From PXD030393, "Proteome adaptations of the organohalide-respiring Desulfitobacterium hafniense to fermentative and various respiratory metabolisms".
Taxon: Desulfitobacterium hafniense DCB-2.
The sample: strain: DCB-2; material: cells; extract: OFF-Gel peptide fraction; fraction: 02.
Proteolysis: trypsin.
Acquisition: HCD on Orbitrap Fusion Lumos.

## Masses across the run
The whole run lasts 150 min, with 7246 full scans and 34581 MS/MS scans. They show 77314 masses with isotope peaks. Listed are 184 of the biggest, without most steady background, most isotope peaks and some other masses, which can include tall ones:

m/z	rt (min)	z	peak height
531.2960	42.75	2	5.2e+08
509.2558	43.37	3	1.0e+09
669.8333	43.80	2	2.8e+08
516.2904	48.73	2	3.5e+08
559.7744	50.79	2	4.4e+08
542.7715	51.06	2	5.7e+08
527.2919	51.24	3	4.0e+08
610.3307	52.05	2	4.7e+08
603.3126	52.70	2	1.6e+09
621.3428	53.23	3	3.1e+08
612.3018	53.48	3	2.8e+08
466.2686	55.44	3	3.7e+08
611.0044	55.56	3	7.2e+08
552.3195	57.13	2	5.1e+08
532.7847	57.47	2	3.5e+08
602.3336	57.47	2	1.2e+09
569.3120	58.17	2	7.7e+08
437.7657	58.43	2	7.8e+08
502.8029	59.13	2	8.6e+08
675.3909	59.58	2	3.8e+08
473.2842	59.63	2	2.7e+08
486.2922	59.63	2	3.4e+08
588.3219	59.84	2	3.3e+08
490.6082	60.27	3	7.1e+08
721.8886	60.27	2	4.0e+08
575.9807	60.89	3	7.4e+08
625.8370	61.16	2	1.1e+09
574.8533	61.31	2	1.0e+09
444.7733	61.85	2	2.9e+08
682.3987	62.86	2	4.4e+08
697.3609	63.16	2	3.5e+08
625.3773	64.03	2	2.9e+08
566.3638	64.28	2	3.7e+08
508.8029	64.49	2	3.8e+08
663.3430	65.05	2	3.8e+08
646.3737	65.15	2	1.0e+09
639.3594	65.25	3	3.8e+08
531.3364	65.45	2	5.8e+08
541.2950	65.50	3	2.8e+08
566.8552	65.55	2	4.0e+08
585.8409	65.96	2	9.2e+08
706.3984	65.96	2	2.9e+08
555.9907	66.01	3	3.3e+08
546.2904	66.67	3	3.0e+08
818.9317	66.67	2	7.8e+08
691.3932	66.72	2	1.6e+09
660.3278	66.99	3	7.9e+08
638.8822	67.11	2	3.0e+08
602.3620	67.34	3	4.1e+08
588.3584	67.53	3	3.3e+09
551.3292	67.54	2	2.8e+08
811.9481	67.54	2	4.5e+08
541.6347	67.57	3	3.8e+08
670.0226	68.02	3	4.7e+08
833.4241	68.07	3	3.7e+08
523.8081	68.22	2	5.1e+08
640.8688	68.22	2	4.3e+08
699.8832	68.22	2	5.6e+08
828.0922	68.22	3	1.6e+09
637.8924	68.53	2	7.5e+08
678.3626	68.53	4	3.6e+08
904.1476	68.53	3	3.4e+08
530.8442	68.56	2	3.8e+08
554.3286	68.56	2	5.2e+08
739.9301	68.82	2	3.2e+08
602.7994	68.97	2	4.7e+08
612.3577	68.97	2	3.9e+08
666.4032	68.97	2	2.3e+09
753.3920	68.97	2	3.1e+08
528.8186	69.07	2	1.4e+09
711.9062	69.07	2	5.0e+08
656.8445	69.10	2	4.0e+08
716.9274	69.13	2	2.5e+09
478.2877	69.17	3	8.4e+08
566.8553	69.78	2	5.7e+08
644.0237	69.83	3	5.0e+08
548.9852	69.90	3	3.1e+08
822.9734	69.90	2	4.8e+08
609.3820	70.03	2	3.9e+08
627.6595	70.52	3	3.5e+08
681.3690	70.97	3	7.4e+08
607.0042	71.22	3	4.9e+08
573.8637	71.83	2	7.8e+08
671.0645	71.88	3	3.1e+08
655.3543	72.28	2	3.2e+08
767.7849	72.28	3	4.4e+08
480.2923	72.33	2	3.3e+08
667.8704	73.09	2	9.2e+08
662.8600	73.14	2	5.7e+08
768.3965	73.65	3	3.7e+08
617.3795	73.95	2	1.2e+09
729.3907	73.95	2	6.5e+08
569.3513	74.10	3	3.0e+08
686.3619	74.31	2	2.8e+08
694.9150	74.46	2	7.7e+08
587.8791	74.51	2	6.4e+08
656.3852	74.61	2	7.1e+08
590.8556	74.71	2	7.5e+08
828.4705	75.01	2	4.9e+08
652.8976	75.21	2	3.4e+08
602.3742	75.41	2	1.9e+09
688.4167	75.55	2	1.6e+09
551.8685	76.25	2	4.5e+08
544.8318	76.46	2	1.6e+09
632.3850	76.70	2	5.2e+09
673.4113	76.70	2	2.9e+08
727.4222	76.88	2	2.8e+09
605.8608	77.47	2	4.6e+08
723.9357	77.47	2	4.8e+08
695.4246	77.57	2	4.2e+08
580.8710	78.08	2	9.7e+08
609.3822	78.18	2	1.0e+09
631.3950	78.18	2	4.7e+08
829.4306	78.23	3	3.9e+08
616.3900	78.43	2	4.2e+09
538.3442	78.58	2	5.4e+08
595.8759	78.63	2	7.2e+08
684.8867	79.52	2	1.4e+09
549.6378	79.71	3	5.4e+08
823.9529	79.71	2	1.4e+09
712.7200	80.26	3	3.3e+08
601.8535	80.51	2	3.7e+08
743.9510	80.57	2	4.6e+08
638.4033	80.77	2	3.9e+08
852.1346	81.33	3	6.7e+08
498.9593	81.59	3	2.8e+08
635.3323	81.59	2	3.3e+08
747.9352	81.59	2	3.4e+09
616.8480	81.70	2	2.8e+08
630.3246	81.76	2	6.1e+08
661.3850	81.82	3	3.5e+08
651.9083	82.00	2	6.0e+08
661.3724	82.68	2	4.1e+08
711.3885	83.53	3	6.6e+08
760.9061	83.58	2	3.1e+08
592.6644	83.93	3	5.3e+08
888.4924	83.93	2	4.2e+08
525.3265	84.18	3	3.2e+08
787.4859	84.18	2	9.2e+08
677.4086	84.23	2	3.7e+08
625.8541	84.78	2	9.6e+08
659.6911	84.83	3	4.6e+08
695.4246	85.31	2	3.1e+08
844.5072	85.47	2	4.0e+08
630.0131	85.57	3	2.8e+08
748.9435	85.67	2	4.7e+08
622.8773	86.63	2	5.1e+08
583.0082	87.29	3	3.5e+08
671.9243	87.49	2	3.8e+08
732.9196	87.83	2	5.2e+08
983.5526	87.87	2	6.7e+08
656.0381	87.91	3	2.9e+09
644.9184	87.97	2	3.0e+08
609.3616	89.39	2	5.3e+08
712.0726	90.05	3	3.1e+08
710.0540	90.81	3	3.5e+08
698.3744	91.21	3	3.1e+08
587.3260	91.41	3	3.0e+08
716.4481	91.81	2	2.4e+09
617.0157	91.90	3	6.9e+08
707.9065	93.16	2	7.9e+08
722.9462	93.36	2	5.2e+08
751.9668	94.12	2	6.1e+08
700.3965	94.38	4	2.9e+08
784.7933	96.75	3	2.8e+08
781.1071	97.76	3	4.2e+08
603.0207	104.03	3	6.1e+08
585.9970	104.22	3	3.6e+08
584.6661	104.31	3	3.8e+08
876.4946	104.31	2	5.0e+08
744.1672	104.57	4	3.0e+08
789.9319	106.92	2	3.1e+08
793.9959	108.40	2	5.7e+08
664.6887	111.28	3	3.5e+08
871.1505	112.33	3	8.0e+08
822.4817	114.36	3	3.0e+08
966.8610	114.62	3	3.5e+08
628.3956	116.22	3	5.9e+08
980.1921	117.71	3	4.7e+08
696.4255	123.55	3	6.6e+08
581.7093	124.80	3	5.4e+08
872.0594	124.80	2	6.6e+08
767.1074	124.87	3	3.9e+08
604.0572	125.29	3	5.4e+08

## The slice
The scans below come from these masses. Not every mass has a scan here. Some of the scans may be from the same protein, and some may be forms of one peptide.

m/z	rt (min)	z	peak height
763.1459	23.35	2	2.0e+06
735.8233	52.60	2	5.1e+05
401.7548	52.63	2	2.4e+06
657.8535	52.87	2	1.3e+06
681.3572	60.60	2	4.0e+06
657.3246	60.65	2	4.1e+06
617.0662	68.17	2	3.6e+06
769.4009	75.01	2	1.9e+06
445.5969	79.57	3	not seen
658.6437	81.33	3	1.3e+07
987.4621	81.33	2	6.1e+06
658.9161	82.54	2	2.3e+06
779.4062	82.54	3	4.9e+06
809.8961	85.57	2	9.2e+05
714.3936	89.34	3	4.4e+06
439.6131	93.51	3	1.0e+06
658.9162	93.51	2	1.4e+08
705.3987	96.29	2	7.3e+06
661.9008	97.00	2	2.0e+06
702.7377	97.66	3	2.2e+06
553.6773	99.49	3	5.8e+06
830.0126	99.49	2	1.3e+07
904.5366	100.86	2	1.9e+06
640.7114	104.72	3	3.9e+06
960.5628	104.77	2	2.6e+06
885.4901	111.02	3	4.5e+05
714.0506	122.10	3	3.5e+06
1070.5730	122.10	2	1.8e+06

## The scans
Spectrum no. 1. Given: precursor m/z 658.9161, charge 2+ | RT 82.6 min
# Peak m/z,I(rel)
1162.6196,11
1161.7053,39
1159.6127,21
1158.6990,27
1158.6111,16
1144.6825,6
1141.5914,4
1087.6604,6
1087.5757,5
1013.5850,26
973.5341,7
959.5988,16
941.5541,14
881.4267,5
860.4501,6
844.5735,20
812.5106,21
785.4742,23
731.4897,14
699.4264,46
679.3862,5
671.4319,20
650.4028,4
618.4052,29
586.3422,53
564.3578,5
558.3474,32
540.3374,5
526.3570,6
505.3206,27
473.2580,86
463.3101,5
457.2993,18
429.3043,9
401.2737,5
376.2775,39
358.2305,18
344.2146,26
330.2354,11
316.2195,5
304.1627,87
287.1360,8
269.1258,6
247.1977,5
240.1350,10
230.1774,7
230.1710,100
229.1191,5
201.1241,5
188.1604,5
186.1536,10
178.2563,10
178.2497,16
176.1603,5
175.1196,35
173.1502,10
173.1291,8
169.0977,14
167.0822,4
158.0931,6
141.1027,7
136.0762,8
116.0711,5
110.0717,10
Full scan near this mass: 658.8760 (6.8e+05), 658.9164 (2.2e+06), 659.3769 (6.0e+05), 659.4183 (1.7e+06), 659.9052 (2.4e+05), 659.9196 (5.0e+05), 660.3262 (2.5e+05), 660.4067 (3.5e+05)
Rank 1: (tmt)-QDLIIEK(tmt)
Conf.: 99%
From: RsbT co-antagonist protein RsbRD N-terminal domain-containing protein (Dhaf_0255, B8G0Q4)
Annotation: whole tag at 230.1710, a1 at 330.2354, b1 at 358.2305, y1 at 376.2775, b2 at 473.2580, y2 at 505.3206, a3 at 558.3474, b3 at 586.3422, y3 at 618.4052, precursor-17^2 at 650.4028, b4 at 699.4264, y4 at 731.4897, b5 at 812.5106, y5 at 844.5735, b6 at 941.5541, y6 at 959.5988
Apparently also in the isolation window: (tmt)-NLTLNLDER (2+, m/z 658.88): y1 at 175.1196, y2 at 304.1627, b2 at 457.2993, b4 at 671.4319, b5 at 785.4742, y7 at 860.4501, y8 at 973.5341, b7 at 1013.5850

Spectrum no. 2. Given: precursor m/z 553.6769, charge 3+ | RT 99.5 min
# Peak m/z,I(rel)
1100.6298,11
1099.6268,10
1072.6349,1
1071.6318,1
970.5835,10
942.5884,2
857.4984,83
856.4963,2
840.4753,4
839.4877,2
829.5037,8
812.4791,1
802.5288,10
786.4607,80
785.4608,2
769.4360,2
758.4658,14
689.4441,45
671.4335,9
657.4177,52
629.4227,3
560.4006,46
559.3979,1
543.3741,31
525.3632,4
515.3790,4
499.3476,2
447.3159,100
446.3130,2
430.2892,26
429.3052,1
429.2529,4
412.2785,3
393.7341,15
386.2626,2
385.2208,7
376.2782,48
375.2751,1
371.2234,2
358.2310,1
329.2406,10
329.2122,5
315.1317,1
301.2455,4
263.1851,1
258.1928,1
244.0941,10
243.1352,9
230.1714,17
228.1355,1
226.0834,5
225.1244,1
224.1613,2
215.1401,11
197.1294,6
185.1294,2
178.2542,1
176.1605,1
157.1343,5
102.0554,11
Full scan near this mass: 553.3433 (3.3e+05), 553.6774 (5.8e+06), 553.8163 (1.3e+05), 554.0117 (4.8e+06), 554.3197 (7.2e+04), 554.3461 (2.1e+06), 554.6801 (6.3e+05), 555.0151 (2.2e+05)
Rank 1: (tmt)-VTINEAIEIAK(tmt)
Conf.: 99%
From: Transcription antitermination protein NusB (nusB, B8FQ61)
Annotation: E immonium at 102.0554, internal-AI-28 at 157.1343, internal-AI at 185.1294, internal-TI-18 at 197.1294, internal-TI at 215.1401, y2^2 at 224.1613, internal-IE-18 at 225.1244, internal-NE-18 at 226.0834, internal-IN at 228.1355, whole tag at 230.1714, internal-IE at 243.1352, internal-NE at 244.0941, a1 at 301.2455, internal-NEA at 315.1317, b1 at 329.2406, y1 at 376.2782, b2-18 at 412.2785, y2-18 at 429.3052, b2 at 430.2892, y2 at 447.3159, a3 at 515.3790, b3-18 at 525.3632, b3 at 543.3741, y3 at 560.4006, a4 at 629.4227, b4 at 657.4177, y4-18 at 671.4335, y4 at 689.4441, a5 at 758.4658, b5-17 at 769.4360, b5 at 786.4607, y5 at 802.5288, a6 at 829.5037, b6-18 at 839.4877, b6-17 at 840.4753, b6 at 857.4984, a7 at 942.5884, b7 at 970.5835, a8 at 1071.6318, a8+i at 1072.6349, b8 at 1099.6268, b8+i at 1100.6298

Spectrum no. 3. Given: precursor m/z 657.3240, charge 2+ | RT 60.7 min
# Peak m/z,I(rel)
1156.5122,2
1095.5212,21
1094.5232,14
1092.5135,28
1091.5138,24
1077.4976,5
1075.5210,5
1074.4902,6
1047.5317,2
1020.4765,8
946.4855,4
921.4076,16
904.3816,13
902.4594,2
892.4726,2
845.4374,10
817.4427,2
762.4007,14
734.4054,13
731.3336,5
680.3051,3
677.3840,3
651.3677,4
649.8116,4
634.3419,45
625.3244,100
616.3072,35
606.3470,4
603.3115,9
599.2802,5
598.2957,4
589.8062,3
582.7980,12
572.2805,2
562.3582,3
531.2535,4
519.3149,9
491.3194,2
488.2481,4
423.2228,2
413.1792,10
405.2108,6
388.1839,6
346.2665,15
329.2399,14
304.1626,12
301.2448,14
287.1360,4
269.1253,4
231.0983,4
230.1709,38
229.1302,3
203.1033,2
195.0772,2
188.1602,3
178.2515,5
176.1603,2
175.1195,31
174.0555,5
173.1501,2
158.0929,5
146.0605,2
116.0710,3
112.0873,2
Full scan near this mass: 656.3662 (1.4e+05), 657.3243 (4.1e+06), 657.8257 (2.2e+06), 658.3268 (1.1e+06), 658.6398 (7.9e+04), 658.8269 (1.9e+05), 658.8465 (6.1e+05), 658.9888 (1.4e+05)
Rank 1: (tmt)-VW(kyn)DQM(ox)TER
Conf.: 90%
From: Transcriptional regulator, BadM/Rrf2 family (Dhaf_1145, B8G0Y9)
Annotation: R-17 immonium at 112.0873, y1-17 at 158.0929, y1 at 175.1195, whole tag at 230.1709, y2-17 at 287.1360, a1 at 301.2448, y2 at 304.1626, b1 at 329.2399, y3-17 at 388.1839, y3 at 405.2108, y4-64 at 488.2481, a2 at 491.3194, b2 at 519.3149, a3 at 606.3470, y5-64 at 616.3072, precursor-64^2 at 625.3244, b3 at 634.3419, y5 at 680.3051, y6-64 at 731.3336, a4 at 734.4054, b4 at 762.4007, b5-64 at 845.4374, y7-64 at 921.4076, b6-64 at 946.4855

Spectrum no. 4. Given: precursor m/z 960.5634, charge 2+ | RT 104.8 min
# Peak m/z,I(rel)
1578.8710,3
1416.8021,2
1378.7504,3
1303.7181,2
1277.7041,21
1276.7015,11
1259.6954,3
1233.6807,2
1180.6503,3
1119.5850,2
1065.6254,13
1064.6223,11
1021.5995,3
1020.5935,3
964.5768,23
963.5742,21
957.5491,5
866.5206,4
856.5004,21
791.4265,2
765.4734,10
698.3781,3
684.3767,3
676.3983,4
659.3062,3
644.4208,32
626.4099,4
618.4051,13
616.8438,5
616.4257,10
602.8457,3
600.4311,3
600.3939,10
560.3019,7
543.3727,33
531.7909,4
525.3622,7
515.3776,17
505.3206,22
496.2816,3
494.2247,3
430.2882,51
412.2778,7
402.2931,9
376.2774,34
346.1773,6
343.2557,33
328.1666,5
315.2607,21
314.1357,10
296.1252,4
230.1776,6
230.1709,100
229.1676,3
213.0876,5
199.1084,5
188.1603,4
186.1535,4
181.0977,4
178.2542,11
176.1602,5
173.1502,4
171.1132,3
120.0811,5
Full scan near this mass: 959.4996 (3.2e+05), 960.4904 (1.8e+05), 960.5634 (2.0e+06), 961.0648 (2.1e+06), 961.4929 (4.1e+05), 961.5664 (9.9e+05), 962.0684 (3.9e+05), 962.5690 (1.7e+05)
Rank 1: (tmt)-LSLTPDTPTFIEK(tmt)
Conf.: 99%
From: Uncharacterized protein (Dhaf_2078, B8FRX7)
Annotation: F immonium at 120.0811, internal-TP-28 at 171.1132, internal-TP-18 at 181.0977, internal-TP at 199.1084, internal-PD at 213.0876, whole tag at 230.1709, internal-TPD-18 at 296.1252, internal-TPD at 314.1357, a1 at 315.2607, internal-PTF-18 at 328.1666, b1 at 343.2557, internal-PTF at 346.1773, y1 at 376.2774, a2 at 402.2931, b2-18 at 412.2778, b2 at 430.2882, y2 at 505.3206, a3 at 515.3776, b3-18 at 525.3622, b3 at 543.3727, y3-18 at 600.3939, a4 at 616.4257, y3 at 618.4051, b4-18 at 626.4099, b4 at 644.4208, internal-PDTPTF at 659.3062, y4 at 765.4734, b6 at 856.5004, y5 at 866.5206, b7 at 957.5491, y6 at 963.5742, y6+i at 964.5768, y7 at 1064.6223, y7+i at 1065.6254, y9 at 1276.7015

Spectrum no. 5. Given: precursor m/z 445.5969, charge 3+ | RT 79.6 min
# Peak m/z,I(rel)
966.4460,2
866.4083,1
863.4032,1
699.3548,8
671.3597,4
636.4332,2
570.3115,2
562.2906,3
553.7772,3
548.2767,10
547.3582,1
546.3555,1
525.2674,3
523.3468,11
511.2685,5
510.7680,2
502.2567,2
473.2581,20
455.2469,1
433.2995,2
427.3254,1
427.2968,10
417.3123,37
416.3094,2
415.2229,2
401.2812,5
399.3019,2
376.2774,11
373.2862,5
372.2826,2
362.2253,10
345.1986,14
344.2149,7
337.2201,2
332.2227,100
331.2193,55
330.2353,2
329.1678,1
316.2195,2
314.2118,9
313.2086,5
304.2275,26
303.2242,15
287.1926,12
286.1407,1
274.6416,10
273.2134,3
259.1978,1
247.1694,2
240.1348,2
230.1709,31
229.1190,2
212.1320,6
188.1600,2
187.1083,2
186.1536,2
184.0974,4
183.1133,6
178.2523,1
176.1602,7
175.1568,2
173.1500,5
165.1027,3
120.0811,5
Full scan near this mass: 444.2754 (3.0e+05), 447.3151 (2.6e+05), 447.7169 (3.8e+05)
Rank 1: (tmt)-NEPEIFK(tmt)
Conf.: 90%
From: Chaperone protein HtpG (htpG, Q24VT7)
Annotation: F immonium at 120.0811, whole tag at 230.1709, a1 at 316.2195, b1 at 344.2149, y1 at 376.2774, b2-18 at 455.2469, b2 at 473.2581, y2 at 523.3468, b3 at 570.3115, y3 at 636.4332, a4 at 671.3597, b4 at 699.3548

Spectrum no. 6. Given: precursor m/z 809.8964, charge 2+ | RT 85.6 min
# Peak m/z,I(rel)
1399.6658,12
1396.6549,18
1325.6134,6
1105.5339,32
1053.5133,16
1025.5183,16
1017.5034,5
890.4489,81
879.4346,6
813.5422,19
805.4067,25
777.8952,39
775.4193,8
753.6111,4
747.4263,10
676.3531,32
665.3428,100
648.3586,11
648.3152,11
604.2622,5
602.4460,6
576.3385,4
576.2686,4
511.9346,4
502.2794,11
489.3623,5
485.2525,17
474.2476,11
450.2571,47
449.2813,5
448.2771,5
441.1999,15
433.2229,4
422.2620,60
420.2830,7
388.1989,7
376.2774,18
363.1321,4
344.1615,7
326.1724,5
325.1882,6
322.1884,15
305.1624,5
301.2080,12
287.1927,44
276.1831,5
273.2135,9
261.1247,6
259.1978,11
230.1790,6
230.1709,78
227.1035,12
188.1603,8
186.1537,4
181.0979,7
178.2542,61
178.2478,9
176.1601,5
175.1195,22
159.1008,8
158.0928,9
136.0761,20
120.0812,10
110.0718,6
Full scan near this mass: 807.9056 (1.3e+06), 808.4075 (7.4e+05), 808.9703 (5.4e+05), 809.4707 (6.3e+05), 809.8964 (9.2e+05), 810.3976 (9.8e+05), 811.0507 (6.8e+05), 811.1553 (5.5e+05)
Rank 1: (tmt)-GYPEVDYPM(ox)FR
Conf.: 98%
From: Uncharacterized protein (Dhaf_2078, B8FRX7)
Annotation: F immonium at 120.0812, Y immonium at 136.0761, y1-17 at 158.0928, y1 at 175.1195, whole tag at 230.1709, a1 at 259.1978, b1 at 287.1927, y2-17 at 305.1624, y2 at 322.1884, internal-PEV at 326.1724, a2 at 422.2620, internal-PEVD at 441.1999, b2 at 450.2571, y4-64 at 502.2794, y9-18^2 at 576.2686, internal-PEVDY at 604.2622, a4 at 648.3586, y5-64 at 665.3428, b4 at 676.3531, a5 at 747.4263, b5 at 775.4193, precursor-64^2 at 777.8952, y7-64 at 879.4346, b6 at 890.4489, a7 at 1025.5183, b7 at 1053.5133, y9-64 at 1105.5339

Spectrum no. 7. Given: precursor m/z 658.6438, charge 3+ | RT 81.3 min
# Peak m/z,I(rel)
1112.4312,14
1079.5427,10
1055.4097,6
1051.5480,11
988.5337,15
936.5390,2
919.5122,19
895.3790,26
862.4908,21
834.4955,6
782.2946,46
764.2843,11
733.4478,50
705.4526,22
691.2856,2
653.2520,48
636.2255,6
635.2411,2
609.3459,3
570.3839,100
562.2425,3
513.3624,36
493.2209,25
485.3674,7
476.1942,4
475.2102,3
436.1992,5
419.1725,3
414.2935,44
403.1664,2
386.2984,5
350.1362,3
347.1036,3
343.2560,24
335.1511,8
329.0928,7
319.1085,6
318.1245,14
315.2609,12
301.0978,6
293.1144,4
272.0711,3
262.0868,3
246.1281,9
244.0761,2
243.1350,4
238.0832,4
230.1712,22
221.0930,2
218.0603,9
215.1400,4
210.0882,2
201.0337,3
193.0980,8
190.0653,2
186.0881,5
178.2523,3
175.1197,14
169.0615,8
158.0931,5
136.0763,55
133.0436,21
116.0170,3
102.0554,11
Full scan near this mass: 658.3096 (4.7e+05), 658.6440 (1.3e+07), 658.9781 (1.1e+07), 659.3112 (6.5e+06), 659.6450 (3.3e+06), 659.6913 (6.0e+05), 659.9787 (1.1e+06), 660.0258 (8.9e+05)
Rank 1: (tmt)-IAVGYEGC(cam)LEC(cam)GTC(cam)R
Conf.: 99%
From: Ferredoxin-like protein (Dhaf_2773, B8FX78)
Annotation: E immonium at 102.0554, C(cam) immonium at 133.0436, Y immonium at 136.0763, y1-17 at 158.0931, y1 at 175.1197, internal-GC(cam)-28 at 190.0653, internal-GY-28 at 193.0980, y3-17^2 at 210.0882, internal-LE-28 at 215.1400, internal-GC(cam) at 218.0603, internal-GY at 221.0930, whole tag at 230.1712, internal-LE at 243.1350, internal-TC(cam)-18 at 244.0761, internal-TC(cam) at 262.0868, internal-YE at 293.1144, internal-C(cam)GT-18 at 301.0978, a1 at 315.2609, y2-17 at 318.1245, internal-C(cam)GT at 319.1085, internal-EGC(cam)-18 at 329.0928, y2 at 335.1511, b1 at 343.2560, internal-EGC(cam) at 347.1036, internal-GYE at 350.1362, a2 at 386.2984, internal-C(cam)LE at 403.1664, b2 at 414.2935, y3-17 at 419.1725, y3 at 436.1992, y4-18 at 475.2102, y4-17 at 476.1942, a3 at 485.3674, y4 at 493.2209, b3 at 513.3624, b4 at 570.3839, y5-18 at 635.2411, y5-17 at 636.2255, y5 at 653.2520, a5 at 705.4526, b5 at 733.4478, y6-18 at 764.2843, y6 at 782.2946, a6 at 834.4955, b6 at 862.4908, y7 at 895.3790, b7 at 919.5122, a8 at 1051.5480, y8 at 1055.4097, b8 at 1079.5427, y9 at 1112.4312

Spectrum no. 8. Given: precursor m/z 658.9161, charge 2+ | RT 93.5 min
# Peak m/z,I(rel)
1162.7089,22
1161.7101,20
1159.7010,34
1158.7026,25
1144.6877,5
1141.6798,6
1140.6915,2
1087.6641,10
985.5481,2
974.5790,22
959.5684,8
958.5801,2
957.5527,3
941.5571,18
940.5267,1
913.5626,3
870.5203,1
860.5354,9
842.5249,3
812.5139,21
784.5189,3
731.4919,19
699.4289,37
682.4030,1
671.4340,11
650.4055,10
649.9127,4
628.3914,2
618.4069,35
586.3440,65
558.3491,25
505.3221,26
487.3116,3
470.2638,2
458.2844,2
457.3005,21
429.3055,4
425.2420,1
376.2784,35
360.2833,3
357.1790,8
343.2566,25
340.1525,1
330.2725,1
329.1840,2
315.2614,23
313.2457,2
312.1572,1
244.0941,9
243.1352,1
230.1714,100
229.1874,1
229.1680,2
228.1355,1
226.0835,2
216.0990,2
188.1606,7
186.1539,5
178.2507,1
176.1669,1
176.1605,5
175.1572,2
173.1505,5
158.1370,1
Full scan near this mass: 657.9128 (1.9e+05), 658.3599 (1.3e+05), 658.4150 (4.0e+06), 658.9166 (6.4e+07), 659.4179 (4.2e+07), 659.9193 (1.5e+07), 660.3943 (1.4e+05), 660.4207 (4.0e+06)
Rank 1: (tmt)-LNEILEK(tmt)
Conf.: 98%
From: Chaperone protein HtpG (htpG, Q24VT7)
Annotation: internal-NE-28 at 216.0990, internal-NE-18 at 226.0835, whole tag at 230.1714, internal-EI at 243.1352, internal-NE at 244.0941, a1 at 315.2614, b1 at 343.2566, internal-NEI at 357.1790, y1 at 376.2784, a2 at 429.3055, b2 at 457.3005, internal-NEIL at 470.2638, y2-18 at 487.3116, y2 at 505.3221, a3 at 558.3491, b3 at 586.3440, y3 at 618.4069, precursor-18^2 at 649.9127, precursor-17^2 at 650.4055, a4 at 671.4340, b4-17 at 682.4030, b4 at 699.4289, y4 at 731.4919, a5 at 784.5189, b5 at 812.5139, y5-18 at 842.5249, y5 at 860.5354, a6 at 913.5626, b6 at 941.5571, y6-17 at 957.5527, y6 at 974.5790

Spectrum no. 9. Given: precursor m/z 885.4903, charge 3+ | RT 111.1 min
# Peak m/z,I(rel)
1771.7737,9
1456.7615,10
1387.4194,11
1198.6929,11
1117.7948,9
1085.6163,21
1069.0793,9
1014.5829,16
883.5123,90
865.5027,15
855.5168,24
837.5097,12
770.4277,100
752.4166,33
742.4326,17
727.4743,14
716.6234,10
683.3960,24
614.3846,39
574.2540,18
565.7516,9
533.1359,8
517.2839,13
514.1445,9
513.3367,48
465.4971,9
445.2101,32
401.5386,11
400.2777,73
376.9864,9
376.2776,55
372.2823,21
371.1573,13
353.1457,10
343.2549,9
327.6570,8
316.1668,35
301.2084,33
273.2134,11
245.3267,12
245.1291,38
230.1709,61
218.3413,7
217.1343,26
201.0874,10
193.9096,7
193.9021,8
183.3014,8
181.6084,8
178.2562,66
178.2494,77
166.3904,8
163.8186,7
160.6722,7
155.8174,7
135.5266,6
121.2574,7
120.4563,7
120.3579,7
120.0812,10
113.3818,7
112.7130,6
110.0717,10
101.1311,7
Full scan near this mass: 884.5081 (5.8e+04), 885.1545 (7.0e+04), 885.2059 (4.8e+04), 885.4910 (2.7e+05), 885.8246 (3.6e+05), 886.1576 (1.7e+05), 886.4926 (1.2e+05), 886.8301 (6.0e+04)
Rank 1: (tmt)-AVPEGSIPFAEELAEGTLTHK(tmt)
Conf.: 99%
From: Transcription antitermination protein NusB (nusB, B8FQ61)
Annotation: H immonium at 110.0717, F immonium at 120.0812, internal-AE at 201.0874, internal-PF-28 at 217.1343, whole tag at 230.1709, internal-PF at 245.1291, a1 at 273.2134, b1 at 301.2084, internal-PFA at 316.1668, internal-PEGS at 371.1573, a2 at 372.2823, y1 at 376.2776, b2 at 400.2777, internal-PFAE at 445.2101, y2 at 513.3367, internal-PFAEE at 574.2540, y3 at 614.3846, b5 at 683.3960, y4 at 727.4743, a6 at 742.4326, b6-18 at 752.4166, b6 at 770.4277, a7 at 855.5168, b7-18 at 865.5027, b7 at 883.5123, y7 at 1014.5829, y8 at 1085.6163, b12 at 1456.7615

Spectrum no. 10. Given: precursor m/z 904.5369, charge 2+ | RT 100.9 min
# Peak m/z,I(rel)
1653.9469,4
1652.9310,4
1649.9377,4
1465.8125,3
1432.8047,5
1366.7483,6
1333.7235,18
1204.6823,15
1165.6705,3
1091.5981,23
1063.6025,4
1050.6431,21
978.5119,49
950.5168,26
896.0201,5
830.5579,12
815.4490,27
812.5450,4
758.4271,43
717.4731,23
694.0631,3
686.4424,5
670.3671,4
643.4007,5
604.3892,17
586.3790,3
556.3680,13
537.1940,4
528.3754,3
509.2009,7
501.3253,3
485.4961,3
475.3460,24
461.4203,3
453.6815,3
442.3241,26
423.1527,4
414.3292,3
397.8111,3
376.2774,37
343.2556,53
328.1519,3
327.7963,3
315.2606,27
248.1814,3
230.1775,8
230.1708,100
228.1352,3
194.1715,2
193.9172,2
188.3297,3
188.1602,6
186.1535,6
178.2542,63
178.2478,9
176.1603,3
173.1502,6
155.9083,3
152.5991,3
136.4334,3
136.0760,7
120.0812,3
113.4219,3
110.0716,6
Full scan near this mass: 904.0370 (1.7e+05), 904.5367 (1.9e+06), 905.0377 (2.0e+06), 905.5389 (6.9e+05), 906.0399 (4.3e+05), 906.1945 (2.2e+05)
Rank 1: (tmt)-LVNSDGYILEVK(tmt)
Conf.: 99%
From: Uncharacterized protein (Dhaf_4123, B8FTP0)
Annotation: Y immonium at 136.0760, whole tag at 230.1708, a1 at 315.2606, b1 at 343.2556, y1 at 376.2774, a2 at 414.3292, internal-SDGY at 423.1527, b2 at 442.3241, y2 at 475.3460, a3 at 528.3754, b3 at 556.3680, y3-18 at 586.3790, y3 at 604.3892, b4 at 643.4007, y4 at 717.4731, b5 at 758.4271, y5-18 at 812.5450, b6 at 815.4490, y5 at 830.5579, precursor-17^2 at 896.0201, a7 at 950.5168, b7 at 978.5119, y7 at 1050.6431, a8 at 1063.6025, b8 at 1091.5981, y8 at 1165.6705, b9 at 1204.6823, b10 at 1333.7235, y10 at 1366.7483, b11 at 1432.8047, y11 at 1465.8125

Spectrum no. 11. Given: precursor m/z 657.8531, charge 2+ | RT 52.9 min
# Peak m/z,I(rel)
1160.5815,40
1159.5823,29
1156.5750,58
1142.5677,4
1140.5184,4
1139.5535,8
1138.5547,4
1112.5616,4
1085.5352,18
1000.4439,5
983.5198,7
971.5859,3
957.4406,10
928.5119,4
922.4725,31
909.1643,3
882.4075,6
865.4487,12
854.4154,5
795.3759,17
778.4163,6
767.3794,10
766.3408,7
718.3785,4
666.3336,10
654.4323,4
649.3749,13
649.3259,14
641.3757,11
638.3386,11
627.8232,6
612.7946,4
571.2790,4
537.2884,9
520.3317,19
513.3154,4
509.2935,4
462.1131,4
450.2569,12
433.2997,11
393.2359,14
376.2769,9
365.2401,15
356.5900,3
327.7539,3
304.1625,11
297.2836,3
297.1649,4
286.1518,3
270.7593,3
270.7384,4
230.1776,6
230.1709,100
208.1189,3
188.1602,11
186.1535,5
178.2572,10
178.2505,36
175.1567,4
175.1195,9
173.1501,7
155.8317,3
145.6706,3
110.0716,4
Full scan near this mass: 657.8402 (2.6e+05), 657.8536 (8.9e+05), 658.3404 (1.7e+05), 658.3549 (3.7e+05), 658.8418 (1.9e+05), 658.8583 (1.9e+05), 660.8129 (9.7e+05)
Rank 1: (tmt)-YGSEESGK(tmt)
Conf.: 99%
From: Transcription antitermination protein NusB (nusB, B8FQ61)
Annotation: whole tag at 230.1709, a1 at 365.2401, y1 at 376.2769, b1 at 393.2359, y2 at 433.2997, b2 at 450.2569, a3 at 509.2935, y3 at 520.3317, b3 at 537.2884, a4 at 638.3386, y4 at 649.3749, b4 at 666.3336, a5 at 767.3794, y5 at 778.4163, b5 at 795.3759, a6 at 854.4154, y6 at 865.4487, b6 at 882.4075, y7 at 922.4725

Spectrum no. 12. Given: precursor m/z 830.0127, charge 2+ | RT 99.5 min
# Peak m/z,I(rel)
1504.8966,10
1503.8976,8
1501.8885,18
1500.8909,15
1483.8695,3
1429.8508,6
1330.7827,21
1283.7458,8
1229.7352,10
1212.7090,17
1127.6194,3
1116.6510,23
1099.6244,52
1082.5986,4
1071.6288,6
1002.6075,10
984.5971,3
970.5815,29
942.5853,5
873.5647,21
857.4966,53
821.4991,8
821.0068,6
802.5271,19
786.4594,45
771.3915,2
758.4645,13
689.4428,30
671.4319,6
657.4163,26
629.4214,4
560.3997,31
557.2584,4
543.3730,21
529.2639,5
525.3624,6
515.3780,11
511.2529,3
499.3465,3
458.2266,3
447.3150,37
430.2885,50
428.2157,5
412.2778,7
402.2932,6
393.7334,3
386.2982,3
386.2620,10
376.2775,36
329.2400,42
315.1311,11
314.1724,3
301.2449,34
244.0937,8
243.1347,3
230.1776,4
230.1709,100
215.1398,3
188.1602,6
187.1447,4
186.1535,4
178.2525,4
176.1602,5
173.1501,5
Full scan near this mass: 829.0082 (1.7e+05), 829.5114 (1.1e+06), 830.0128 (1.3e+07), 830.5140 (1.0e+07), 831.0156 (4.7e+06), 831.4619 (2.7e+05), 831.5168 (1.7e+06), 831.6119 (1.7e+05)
The same neutral mass as scan 2, in a different charge state and at about the same time. Shared peaks include scan 2's b6, b7, b8, y1, y2, y3, y4 and y5.
Rank 1: (tmt)-VTINEAIEIAK(tmt)
Conf.: 99%
From: Transcription antitermination protein NusB (nusB, B8FQ61)
Annotation: internal-TI-28 at 187.1447, internal-TI at 215.1398, whole tag at 230.1709, internal-IE at 243.1347, internal-NE at 244.0937, a1 at 301.2449, internal-EAI at 314.1724, internal-NEA at 315.1311, b1 at 329.2400, y1 at 376.2775, a2 at 402.2932, b2-18 at 412.2778, internal-INEA at 428.2157, b2 at 430.2885, y2 at 447.3150, internal-TINE at 458.2266, a3 at 515.3780, b3-18 at 525.3624, b3 at 543.3730, y3 at 560.3997, a4 at 629.4214, b4 at 657.4163, y4-18 at 671.4319, y4 at 689.4428, a5 at 758.4645, b5 at 786.4594, y5 at 802.5271, precursor-18^2 at 821.0068, precursor-17^2 at 821.4991, b6 at 857.4966, y6 at 873.5647, a7 at 942.5853, b7 at 970.5815, y7-18 at 984.5971, y7 at 1002.6075, a8 at 1071.6288, b8-17 at 1082.5986, b8 at 1099.6244, y8 at 1116.6510, b9 at 1212.7090, y9 at 1229.7352, b10 at 1283.7458, y10 at 1330.7827

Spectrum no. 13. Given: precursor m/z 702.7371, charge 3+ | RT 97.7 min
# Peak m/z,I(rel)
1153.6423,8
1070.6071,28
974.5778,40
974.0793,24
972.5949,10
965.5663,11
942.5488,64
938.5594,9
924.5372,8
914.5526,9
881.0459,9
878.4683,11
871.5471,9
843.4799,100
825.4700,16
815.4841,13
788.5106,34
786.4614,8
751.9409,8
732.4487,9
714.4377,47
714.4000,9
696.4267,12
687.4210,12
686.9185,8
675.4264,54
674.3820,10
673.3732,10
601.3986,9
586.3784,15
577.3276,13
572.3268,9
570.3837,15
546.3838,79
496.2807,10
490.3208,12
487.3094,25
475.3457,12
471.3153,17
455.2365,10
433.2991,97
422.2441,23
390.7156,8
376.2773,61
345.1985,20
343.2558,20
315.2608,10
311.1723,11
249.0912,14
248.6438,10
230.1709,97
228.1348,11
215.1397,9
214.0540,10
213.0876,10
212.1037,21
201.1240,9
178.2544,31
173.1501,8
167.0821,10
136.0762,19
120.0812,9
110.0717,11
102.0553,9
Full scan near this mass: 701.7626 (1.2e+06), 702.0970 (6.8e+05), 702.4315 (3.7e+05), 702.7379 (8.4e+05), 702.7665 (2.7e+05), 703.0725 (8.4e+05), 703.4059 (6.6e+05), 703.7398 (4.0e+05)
Rank 1: no peptide assigned

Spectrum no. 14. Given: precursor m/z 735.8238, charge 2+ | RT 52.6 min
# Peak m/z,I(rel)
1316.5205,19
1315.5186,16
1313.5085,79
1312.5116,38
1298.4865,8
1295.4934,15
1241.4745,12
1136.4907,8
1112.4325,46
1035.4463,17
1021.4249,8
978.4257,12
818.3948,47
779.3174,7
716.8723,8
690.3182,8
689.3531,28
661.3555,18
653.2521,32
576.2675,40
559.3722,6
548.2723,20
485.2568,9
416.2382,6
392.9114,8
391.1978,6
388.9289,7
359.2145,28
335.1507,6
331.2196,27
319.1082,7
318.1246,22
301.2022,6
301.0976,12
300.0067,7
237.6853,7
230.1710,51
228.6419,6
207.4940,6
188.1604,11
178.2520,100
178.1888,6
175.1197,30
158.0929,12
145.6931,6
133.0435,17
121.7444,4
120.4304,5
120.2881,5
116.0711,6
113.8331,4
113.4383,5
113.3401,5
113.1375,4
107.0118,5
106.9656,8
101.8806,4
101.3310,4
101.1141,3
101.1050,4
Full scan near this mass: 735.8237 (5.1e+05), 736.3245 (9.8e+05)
Against scan 7, this peptide measures about 503.28 Da lighter. Recurring here: that scan's y1, y2, y5 and y9. Moved by the same mass: scan 7's b6 to 359.2145 (b1 here), b7 to 416.2382 (b2 here), b8 to 576.2675 (b3 here).
Rank 1: (tmt)-EGC(cam)LEC(cam)GTC(cam)R
Conf.: 99%
From: Ferredoxin-like protein (Dhaf_2773, B8FX78)
Annotation: C(cam) immonium at 133.0435, y1-17 at 158.0929, y1 at 175.1197, whole tag at 230.1710, internal-C(cam)GT-18 at 301.0976, y2-17 at 318.1246, internal-C(cam)GT at 319.1082, a1 at 331.2196, y2 at 335.1507, b1 at 359.2145, b2 at 416.2382, a3 at 548.2723, b3 at 576.2675, y5 at 653.2521, a4 at 661.3555, b4 at 689.3531, b5 at 818.3948, b6 at 978.4257, b7 at 1035.4463, y9 at 1112.4325, b8 at 1136.4907

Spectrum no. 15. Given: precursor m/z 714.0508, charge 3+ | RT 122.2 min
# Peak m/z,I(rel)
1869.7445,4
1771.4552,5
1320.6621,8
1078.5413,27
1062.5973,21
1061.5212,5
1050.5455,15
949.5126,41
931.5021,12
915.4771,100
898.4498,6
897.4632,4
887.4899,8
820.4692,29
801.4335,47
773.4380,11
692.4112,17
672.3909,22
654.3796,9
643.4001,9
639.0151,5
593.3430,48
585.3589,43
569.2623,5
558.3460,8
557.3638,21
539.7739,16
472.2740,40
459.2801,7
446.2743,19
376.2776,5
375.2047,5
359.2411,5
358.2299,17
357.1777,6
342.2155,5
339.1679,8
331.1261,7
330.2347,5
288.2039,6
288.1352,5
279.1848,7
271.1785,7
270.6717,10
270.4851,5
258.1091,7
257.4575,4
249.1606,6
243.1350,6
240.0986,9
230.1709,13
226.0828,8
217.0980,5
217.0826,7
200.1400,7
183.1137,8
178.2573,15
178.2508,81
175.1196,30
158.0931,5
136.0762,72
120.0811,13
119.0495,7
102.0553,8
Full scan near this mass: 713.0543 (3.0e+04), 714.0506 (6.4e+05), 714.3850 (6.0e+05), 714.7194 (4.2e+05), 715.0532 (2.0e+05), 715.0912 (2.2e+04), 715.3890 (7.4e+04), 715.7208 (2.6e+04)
Rank 1: (tmt)-QNISENYLEQVFSALR
Conf.: 99%
From: Transcriptional regulator, BadM/Rrf2 family (Dhaf_1145, B8G0Y9)
Annotation: E immonium at 102.0553, F immonium at 120.0811, Y immonium at 136.0762, y1-17 at 158.0931, y1 at 175.1196, internal-SE at 217.0826, whole tag at 230.1709, internal-EQ-18 at 240.0986, internal-LE at 243.1350, internal-EQ at 258.1091, y2-17 at 271.1785, y2 at 288.2039, a1 at 330.2347, internal-SEN at 331.1261, internal-EQV-18 at 339.1679, y3-17 at 342.2155, internal-EQV at 357.1777, b1 at 358.2299, y3 at 359.2411, internal-QVF at 375.2047, y4 at 446.2743, b2 at 472.2740, a3 at 557.3638, b3 at 585.3589, y5 at 593.3430, b4-18 at 654.3796, b4 at 672.3909, y6 at 692.4112, a5 at 773.4380, b5 at 801.4335, y7 at 820.4692, b6-18 at 897.4632, b6-17 at 898.4498, b6 at 915.4771, y8-18 at 931.5021, y8 at 949.5126, a7 at 1050.5455, b7-17 at 1061.5212, y9 at 1062.5973, b7 at 1078.5413, b9 at 1320.6621

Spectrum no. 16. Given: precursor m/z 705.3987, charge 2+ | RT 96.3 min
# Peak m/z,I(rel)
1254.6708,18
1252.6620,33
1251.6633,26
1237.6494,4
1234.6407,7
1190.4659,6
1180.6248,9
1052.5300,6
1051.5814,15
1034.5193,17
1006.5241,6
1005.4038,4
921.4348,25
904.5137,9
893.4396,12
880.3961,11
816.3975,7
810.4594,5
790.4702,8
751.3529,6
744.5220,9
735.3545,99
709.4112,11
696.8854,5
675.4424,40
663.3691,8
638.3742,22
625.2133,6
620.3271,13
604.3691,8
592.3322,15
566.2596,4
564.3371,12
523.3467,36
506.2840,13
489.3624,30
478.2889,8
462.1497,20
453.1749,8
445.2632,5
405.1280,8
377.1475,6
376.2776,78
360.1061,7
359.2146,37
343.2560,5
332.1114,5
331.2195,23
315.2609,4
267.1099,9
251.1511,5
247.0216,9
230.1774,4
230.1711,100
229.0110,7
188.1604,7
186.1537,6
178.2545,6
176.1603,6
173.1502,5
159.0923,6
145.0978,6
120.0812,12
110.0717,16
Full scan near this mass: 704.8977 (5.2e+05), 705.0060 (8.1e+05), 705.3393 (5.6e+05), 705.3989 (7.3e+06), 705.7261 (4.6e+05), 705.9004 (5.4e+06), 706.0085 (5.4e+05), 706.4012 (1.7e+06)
Rank 1: (tmt)-EFNDWLK(tmt)
Conf.: 99%
From: Chaperone protein HtpG (htpG, Q24VT7)
Annotation: F immonium at 120.0812, W immonium at 159.0923, whole tag at 230.1711, a1 at 331.2195, b1 at 359.2146, y1 at 376.2776, internal-FND at 377.1475, a2 at 478.2889, y2 at 489.3624, b2 at 506.2840, a3 at 592.3322, b3 at 620.3271, y3 at 675.4424, precursor-17^2 at 696.8854, b4 at 735.3545, y4 at 790.4702, a5 at 893.4396, y5 at 904.5137, b5 at 921.4348, a6 at 1006.5241, b6 at 1034.5193, y6 at 1051.5814

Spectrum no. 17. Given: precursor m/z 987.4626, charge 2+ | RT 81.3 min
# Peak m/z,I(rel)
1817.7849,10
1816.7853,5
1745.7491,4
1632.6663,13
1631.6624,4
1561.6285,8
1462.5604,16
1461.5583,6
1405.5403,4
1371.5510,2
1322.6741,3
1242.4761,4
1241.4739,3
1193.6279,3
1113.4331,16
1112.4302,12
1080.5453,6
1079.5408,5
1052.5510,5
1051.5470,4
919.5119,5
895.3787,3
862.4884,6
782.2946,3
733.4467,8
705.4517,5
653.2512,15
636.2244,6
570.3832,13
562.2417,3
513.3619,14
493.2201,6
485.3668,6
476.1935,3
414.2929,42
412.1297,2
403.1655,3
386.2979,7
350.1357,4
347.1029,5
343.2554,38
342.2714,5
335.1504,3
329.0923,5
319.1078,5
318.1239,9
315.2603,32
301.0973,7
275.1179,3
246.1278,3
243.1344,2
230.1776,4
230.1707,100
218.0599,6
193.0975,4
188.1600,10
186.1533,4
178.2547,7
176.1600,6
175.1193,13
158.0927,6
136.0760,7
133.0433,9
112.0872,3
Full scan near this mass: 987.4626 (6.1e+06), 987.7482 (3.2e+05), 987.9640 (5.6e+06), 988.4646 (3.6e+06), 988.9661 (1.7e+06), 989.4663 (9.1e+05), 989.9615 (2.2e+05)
The same neutral mass as scan 7, in a different charge state and at about the same time. The peaks in common include scan 7's b8, y1, y2, y4, y5, y6, y7 and y9.
Rank 1: (tmt)-IAVGYEGC(cam)LEC(cam)GTC(cam)R
Conf.: 99%
From: Ferredoxin-like protein (Dhaf_2773, B8FX78)
Annotation: R-17 immonium at 112.0872, C(cam) immonium at 133.0433, Y immonium at 136.0760, y1-17 at 158.0927, y1 at 175.1193, internal-GC(cam) at 218.0599, whole tag at 230.1707, internal-LE at 243.1344, internal-C(cam)GT-18 at 301.0973, a1 at 315.2603, y2-17 at 318.1239, internal-C(cam)GT at 319.1078, internal-EGC(cam)-18 at 329.0923, y2 at 335.1504, b1 at 343.2554, internal-EGC(cam) at 347.1029, internal-GYE at 350.1357, a2 at 386.2979, internal-C(cam)LE at 403.1655, b2 at 414.2929, y4-17 at 476.1935, a3 at 485.3668, y4 at 493.2201, b3 at 513.3619, b4 at 570.3832, y5-17 at 636.2244, y5 at 653.2512, a5 at 705.4517, b5 at 733.4467, y6 at 782.2946, b6 at 862.4884, y7 at 895.3787, b7 at 919.5119, a8 at 1051.5470, b8 at 1079.5408, b8+i at 1080.5453, y9 at 1112.4302, y9+i at 1113.4331, y10 at 1241.4739, y10+i at 1242.4761, y12 at 1461.5583, y14 at 1631.6624

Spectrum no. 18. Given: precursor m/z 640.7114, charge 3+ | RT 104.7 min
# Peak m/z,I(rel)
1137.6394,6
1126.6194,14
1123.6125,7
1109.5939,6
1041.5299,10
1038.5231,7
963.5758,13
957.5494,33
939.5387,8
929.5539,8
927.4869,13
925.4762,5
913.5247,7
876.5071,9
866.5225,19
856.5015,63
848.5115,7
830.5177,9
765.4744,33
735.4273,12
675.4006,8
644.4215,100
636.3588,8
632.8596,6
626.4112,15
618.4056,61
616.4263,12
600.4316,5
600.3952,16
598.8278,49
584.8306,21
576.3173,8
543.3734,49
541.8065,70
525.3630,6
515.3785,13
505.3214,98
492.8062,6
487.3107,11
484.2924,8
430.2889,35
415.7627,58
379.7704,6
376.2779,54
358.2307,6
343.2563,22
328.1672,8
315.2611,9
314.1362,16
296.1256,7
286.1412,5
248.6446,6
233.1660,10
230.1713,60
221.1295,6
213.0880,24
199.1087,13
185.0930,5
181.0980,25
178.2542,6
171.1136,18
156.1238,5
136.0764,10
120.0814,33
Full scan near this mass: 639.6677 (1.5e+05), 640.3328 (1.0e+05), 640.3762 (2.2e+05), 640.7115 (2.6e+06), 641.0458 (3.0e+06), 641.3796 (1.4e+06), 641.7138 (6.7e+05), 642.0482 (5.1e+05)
Same neutral mass as scan 4, at another charge and at about the same time. Recurring here: scan 4's b6, b7, y1, y2, y3, y4, y5 and y6.
Rank 1: (tmt)-LSLTPDTPTFIEK(tmt)
Conf.: 99%
From: Uncharacterized protein (Dhaf_2078, B8FRX7)
Annotation: F immonium at 120.0814, internal-TP-28 at 171.1136, internal-TP-18 at 181.0980, internal-PD-28 at 185.0930, internal-TP at 199.1087, internal-PD at 213.0880, whole tag at 230.1713, internal-TPD-18 at 296.1256, internal-TPD at 314.1362, a1 at 315.2611, b1 at 343.2563, y1 at 376.2779, b2 at 430.2889, y2-18 at 487.3107, y2 at 505.3214, a3 at 515.3785, b3-18 at 525.3630, b3 at 543.3734, y3-18 at 600.3952, a4 at 616.4263, y3 at 618.4056, b4-18 at 626.4112, b4 at 644.4215, y4 at 765.4744, y5-18 at 848.5115, b6 at 856.5015, y5 at 866.5225, a7 at 929.5539, b7-18 at 939.5387, b7 at 957.5494, y6 at 963.5758, b9-18 at 1137.6394

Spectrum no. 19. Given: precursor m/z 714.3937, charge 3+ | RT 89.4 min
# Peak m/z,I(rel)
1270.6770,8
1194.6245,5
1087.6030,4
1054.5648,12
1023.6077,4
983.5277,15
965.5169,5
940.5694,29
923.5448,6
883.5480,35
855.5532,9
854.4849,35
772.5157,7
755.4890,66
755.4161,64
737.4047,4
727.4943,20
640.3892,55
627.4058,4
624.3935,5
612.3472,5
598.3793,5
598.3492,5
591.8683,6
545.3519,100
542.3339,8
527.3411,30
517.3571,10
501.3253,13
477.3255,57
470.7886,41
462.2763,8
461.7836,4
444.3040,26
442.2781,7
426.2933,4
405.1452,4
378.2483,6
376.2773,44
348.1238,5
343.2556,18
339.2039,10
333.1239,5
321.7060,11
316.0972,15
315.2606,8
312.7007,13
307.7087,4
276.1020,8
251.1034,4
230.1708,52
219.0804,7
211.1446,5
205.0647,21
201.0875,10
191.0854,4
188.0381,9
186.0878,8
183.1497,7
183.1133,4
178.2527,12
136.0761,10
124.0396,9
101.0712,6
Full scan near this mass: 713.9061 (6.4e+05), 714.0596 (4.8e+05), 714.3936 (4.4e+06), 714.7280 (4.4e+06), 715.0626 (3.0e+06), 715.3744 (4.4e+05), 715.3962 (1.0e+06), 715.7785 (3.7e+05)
Rank 1: (tmt)-LTTPLQGM(ox)AEVDYTK(tmt)
Conf.: 99%
From: Uncharacterized protein (Dhaf_2078, B8FRX7)
Annotation: Q immonium at 101.0712, Y immonium at 136.0761, internal-PL-28 at 183.1497, internal-QG at 186.0878, internal-M(ox)A-28 at 191.0854, internal-AE at 201.0875, internal-GM(ox) at 205.0647, internal-PL at 211.1446, internal-M(ox)A at 219.0804, whole tag at 230.1708, internal-GM(ox)A at 276.1020, a1 at 315.2606, internal-QGM(ox) at 333.1239, internal-PLQ at 339.2039, b1 at 343.2556, internal-M(ox)AE at 348.1238, y1 at 376.2773, internal-GM(ox)AE at 405.1452, b2-18 at 426.2933, b2 at 444.3040, y2 at 477.3255, a3 at 517.3571, b3-18 at 527.3411, b3 at 545.3519, b4-18 at 624.3935, y3 at 640.3892, a5 at 727.4943, y4-18 at 737.4047, y4 at 755.4161, b5 at 755.4890, y5 at 854.4849, a6 at 855.5532, b6 at 883.5480, b7-17 at 923.5448, b7 at 940.5694, y6-18 at 965.5169, y6 at 983.5277, b8-64 at 1023.6077, y7 at 1054.5648, b8 at 1087.6030, y9-64 at 1194.6245

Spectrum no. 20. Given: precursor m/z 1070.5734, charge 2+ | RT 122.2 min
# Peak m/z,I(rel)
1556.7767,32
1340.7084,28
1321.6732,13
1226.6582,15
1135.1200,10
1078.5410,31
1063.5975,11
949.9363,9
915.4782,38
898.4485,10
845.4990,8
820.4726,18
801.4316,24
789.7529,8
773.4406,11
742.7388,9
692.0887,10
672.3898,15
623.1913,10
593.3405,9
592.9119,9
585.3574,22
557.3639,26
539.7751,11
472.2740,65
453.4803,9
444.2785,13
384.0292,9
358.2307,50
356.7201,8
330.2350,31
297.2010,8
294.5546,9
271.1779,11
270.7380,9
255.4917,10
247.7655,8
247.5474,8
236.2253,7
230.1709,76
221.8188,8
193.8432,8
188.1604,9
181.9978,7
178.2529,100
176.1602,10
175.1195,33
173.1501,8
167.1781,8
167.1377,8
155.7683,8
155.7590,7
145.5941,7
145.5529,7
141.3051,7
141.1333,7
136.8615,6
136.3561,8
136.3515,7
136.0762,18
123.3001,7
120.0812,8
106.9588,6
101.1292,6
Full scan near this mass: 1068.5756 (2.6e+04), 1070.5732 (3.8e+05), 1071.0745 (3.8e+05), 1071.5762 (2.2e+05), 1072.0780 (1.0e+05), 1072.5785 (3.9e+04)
Same neutral mass as scan 15, in a different charge state and at about the same time. Shared peaks include scan 15's b3, b4, b5, b6, b7, y1, y5 and y7.
Rank 1: (tmt)-QNISENYLEQVFSALR
Conf.: 99%
From: Transcriptional regulator, BadM/Rrf2 family (Dhaf_1145, B8G0Y9)
Annotation: F immonium at 120.0812, Y immonium at 136.0762, y1 at 175.1195, whole tag at 230.1709, y2-17 at 271.1779, a1 at 330.2350, b1 at 358.2307, a2 at 444.2785, b2 at 472.2740, a3 at 557.3639, b3 at 585.3574, y5 at 593.3405, b4 at 672.3898, a5 at 773.4406, b5 at 801.4316, y7 at 820.4726, b6-17 at 898.4485, b6 at 915.4782, b7 at 1078.5410

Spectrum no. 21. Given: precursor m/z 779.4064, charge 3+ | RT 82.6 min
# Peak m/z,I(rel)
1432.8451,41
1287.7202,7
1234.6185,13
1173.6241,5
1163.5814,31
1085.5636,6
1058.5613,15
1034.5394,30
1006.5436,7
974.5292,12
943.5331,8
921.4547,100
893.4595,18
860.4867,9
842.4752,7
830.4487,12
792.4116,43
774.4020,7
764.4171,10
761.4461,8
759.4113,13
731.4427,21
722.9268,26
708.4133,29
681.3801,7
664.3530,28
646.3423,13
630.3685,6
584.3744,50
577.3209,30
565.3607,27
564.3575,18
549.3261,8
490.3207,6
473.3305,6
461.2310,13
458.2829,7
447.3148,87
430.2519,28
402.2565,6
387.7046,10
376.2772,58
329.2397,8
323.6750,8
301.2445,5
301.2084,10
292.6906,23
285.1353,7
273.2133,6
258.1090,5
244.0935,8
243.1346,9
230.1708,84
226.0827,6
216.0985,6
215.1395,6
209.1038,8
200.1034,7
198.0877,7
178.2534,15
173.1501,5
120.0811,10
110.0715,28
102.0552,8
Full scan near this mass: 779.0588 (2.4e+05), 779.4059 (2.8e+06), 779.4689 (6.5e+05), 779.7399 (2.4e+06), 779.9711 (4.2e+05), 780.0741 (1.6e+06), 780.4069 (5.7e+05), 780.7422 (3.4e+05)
Rank 1: (tmt)-AEFSQELEAQNEFHAK(tmt)
Conf.: 99%
From: Uncharacterized protein (Dhaf_2078, B8FRX7)
Annotation: E immonium at 102.0552, H immonium at 110.0715, F immonium at 120.0811, internal-SQ-18 at 198.0877, internal-AQ at 200.1034, internal-HA at 209.1038, internal-EL-28 at 215.1395, internal-SQ at 216.0985, internal-NE-18 at 226.0827, whole tag at 230.1708, internal-EL at 243.1346, internal-NE at 244.0935, internal-QE at 258.1090, a1 at 273.2133, internal-FH at 285.1353, y3^2 at 292.6906, b1 at 301.2084, y1 at 376.2772, a2 at 402.2565, b2 at 430.2519, y2 at 447.3148, a3 at 549.3261, b3 at 577.3209, y3 at 584.3744, b4-18 at 646.3423, b4 at 664.3530, y4 at 731.4427, a5 at 764.4171, b5-18 at 774.4020, b5 at 792.4116, y5-18 at 842.4752, y5 at 860.4867, a6 at 893.4595, b6 at 921.4547, y6 at 974.5292, a7 at 1006.5436, b7 at 1034.5394, y7-17 at 1085.5636, b8 at 1163.5814, y8 at 1173.6241, b9 at 1234.6185

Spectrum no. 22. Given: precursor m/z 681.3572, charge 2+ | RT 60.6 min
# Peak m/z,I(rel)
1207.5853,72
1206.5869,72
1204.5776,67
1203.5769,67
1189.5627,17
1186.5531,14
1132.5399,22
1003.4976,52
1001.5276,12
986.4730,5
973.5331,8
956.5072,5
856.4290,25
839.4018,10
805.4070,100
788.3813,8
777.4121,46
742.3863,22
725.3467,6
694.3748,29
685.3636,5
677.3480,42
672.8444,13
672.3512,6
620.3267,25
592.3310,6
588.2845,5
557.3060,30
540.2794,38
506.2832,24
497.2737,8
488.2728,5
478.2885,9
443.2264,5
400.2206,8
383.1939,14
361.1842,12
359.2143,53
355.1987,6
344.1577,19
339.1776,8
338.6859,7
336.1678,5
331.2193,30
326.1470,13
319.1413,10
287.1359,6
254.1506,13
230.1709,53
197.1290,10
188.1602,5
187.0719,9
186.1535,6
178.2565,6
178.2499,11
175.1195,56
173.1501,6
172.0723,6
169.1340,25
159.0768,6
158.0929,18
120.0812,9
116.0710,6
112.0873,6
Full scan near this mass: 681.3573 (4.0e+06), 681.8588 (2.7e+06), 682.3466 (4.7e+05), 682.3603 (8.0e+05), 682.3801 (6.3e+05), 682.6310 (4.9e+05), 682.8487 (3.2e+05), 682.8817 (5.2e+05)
Rank 1: (tmt)-EFNGQPVGER
Conf.: 99%
From: Uncharacterized protein (Dhaf_4123, B8FTP0)
Annotation: R-17 immonium at 112.0873, F immonium at 120.0812, y1-17 at 158.0929, internal-GE-28 at 159.0768, internal-PV-28 at 169.1340, internal-NG at 172.0723, y1 at 175.1195, internal-GE at 187.0719, internal-PV at 197.1290, whole tag at 230.1709, internal-PVG at 254.1506, y2-17 at 287.1359, internal-FNG at 319.1413, a1 at 331.2193, y3-17 at 344.1577, b1 at 359.2143, y3 at 361.1842, internal-PVGE at 383.1939, y4-17 at 443.2264, a2 at 478.2885, b2-18 at 488.2728, b2 at 506.2832, y5-17 at 540.2794, y5 at 557.3060, a3 at 592.3310, b3 at 620.3267, precursor-18^2 at 672.3512, precursor-17^2 at 672.8444, b4 at 677.3480, y6 at 685.3636, y7 at 742.3863, a5 at 777.4121, b5-17 at 788.3813, b5 at 805.4070, y8-17 at 839.4018, y8 at 856.4290, a7 at 973.5331, y9-17 at 986.4730, b7 at 1001.5276, y9 at 1003.4976

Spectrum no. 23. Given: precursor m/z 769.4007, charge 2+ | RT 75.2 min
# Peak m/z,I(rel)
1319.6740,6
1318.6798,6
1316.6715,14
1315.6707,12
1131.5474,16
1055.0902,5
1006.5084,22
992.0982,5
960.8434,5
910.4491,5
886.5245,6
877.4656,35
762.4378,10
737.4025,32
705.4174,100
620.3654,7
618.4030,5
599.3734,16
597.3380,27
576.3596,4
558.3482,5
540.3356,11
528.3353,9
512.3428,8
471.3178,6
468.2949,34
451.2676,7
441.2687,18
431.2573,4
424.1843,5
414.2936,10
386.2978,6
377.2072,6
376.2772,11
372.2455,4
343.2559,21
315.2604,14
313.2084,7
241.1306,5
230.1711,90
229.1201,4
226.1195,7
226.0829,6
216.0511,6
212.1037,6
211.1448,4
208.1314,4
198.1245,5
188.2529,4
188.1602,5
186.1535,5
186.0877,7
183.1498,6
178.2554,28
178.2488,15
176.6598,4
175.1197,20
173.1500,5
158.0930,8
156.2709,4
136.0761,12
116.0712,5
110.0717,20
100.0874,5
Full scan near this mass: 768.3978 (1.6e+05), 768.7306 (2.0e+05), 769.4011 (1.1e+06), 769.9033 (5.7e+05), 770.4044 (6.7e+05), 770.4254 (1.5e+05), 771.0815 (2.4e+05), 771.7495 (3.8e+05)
Rank 1: (tmt)-IANAYDEPLM(ox)R
Conf.: 85%
Not ruled out: (tmt)-IANAYDEP(ox)LMR (confidence 10%)
These differ only in where the modification sits.
From: Chaperone protein HtpG (htpG, Q24VT7)
Annotation for the first candidate: Y immonium at 136.0761, y1-17 at 158.0930, y1 at 175.1197, whole tag at 230.1711, a1 at 315.2604, b1 at 343.2559, a2 at 386.2978, b2 at 414.2936, y4-64 at 468.2949, b3 at 528.3353, y5-64 at 597.3380, b4 at 599.3734, precursor-64^2 at 737.4025, b5 at 762.4378, b6 at 877.4656, b7 at 1006.5084, y10-64 at 1131.5474

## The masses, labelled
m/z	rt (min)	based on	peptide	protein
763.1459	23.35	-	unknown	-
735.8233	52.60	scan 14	(tmt)-EGC(cam)LEC(cam)GTC(cam)R	Ferredoxin-like protein (B8FX78)
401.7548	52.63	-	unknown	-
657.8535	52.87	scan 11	(tmt)-YGSEESGK(tmt)	nusB
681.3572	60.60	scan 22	(tmt)-EFNGQPVGER	Uncharacterized protein (B8FTP0)
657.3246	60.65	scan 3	(tmt)-VW(kyn)DQM(ox)TER	Transcriptional regulator, BadM/Rrf2 family (B8G0Y9)
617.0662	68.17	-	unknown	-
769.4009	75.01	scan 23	(tmt)-IANAYDEPLM(ox)R (site uncertain)	htpG
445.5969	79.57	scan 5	(tmt)-NEPEIFK(tmt)	htpG
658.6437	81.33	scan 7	(tmt)-IAVGYEGC(cam)LEC(cam)GTC(cam)R	Ferredoxin-like protein (B8FX78)
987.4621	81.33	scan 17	(tmt)-IAVGYEGC(cam)LEC(cam)GTC(cam)R	Ferredoxin-like protein (B8FX78)
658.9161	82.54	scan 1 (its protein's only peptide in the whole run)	(tmt)-QDLIIEK(tmt)	RsbT co-antagonist protein RsbRD N-terminal domain-containing protein (B8G0Q4) (rests on one peptide)
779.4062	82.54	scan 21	(tmt)-AEFSQELEAQNEFHAK(tmt)	Uncharacterized protein (B8FRX7)
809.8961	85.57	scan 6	(tmt)-GYPEVDYPM(ox)FR	Uncharacterized protein (B8FRX7)
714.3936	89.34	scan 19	(tmt)-LTTPLQGM(ox)AEVDYTK(tmt)	Uncharacterized protein (B8FRX7)
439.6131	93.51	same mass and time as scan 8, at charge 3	(tmt)-LNEILEK(tmt)	htpG
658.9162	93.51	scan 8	(tmt)-LNEILEK(tmt)	htpG
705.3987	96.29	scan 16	(tmt)-EFNDWLK(tmt)	htpG
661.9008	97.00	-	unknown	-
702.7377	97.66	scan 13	unknown	-
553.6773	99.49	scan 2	(tmt)-VTINEAIEIAK(tmt)	nusB
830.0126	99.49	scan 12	(tmt)-VTINEAIEIAK(tmt)	nusB
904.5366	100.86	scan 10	(tmt)-LVNSDGYILEVK(tmt)	Uncharacterized protein (B8FTP0)
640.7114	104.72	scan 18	(tmt)-LSLTPDTPTFIEK(tmt)	Uncharacterized protein (B8FRX7)
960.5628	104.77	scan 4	(tmt)-LSLTPDTPTFIEK(tmt)	Uncharacterized protein (B8FRX7)
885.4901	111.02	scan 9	(tmt)-AVPEGSIPFAEELAEGTLTHK(tmt)	nusB
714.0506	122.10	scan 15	(tmt)-QNISENYLEQVFSALR	Transcriptional regulator, BadM/Rrf2 family (B8G0Y9)
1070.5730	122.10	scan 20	(tmt)-QNISENYLEQVFSALR	Transcriptional regulator, BadM/Rrf2 family (B8G0Y9)

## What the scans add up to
- Scans 2, 9, 11 and 12: 3 peptides of Transcription antitermination protein NusB (nusB, B8FQ61). These scans cover residues 38-58, 102-112 and 114-121 of its 148 residues.
- Scans 3, 15 and 20: 2 peptides of Transcriptional regulator, BadM/Rrf2 family (Dhaf_1145, B8G0Y9). These scans cover residues 35-50 and 110-117 of its 147 residues.
- Scans 4, 6, 18, 19 and 21: 4 peptides of Uncharacterized protein (Dhaf_2078, B8FRX7). These scans cover residues 117-131, 247-270 and 317-332 of its 341 residues.
- Scans 5, 8, 16 and 23: 4 peptides of Chaperone protein HtpG (htpG, Q24VT7). These scans cover residues 241-251, 354-360, 497-503 and 605-611 of its 614 residues.
- Scans 7, 14 and 17: 2 peptides of Ferredoxin-like protein (Dhaf_2773, B8FX78). These scans cover residues 54-68 of its 92 residues.
- Scans 10 and 22: 2 peptides of Uncharacterized protein (Dhaf_4123, B8FTP0). These scans cover residues 54-63 and 126-137 of its 329 residues.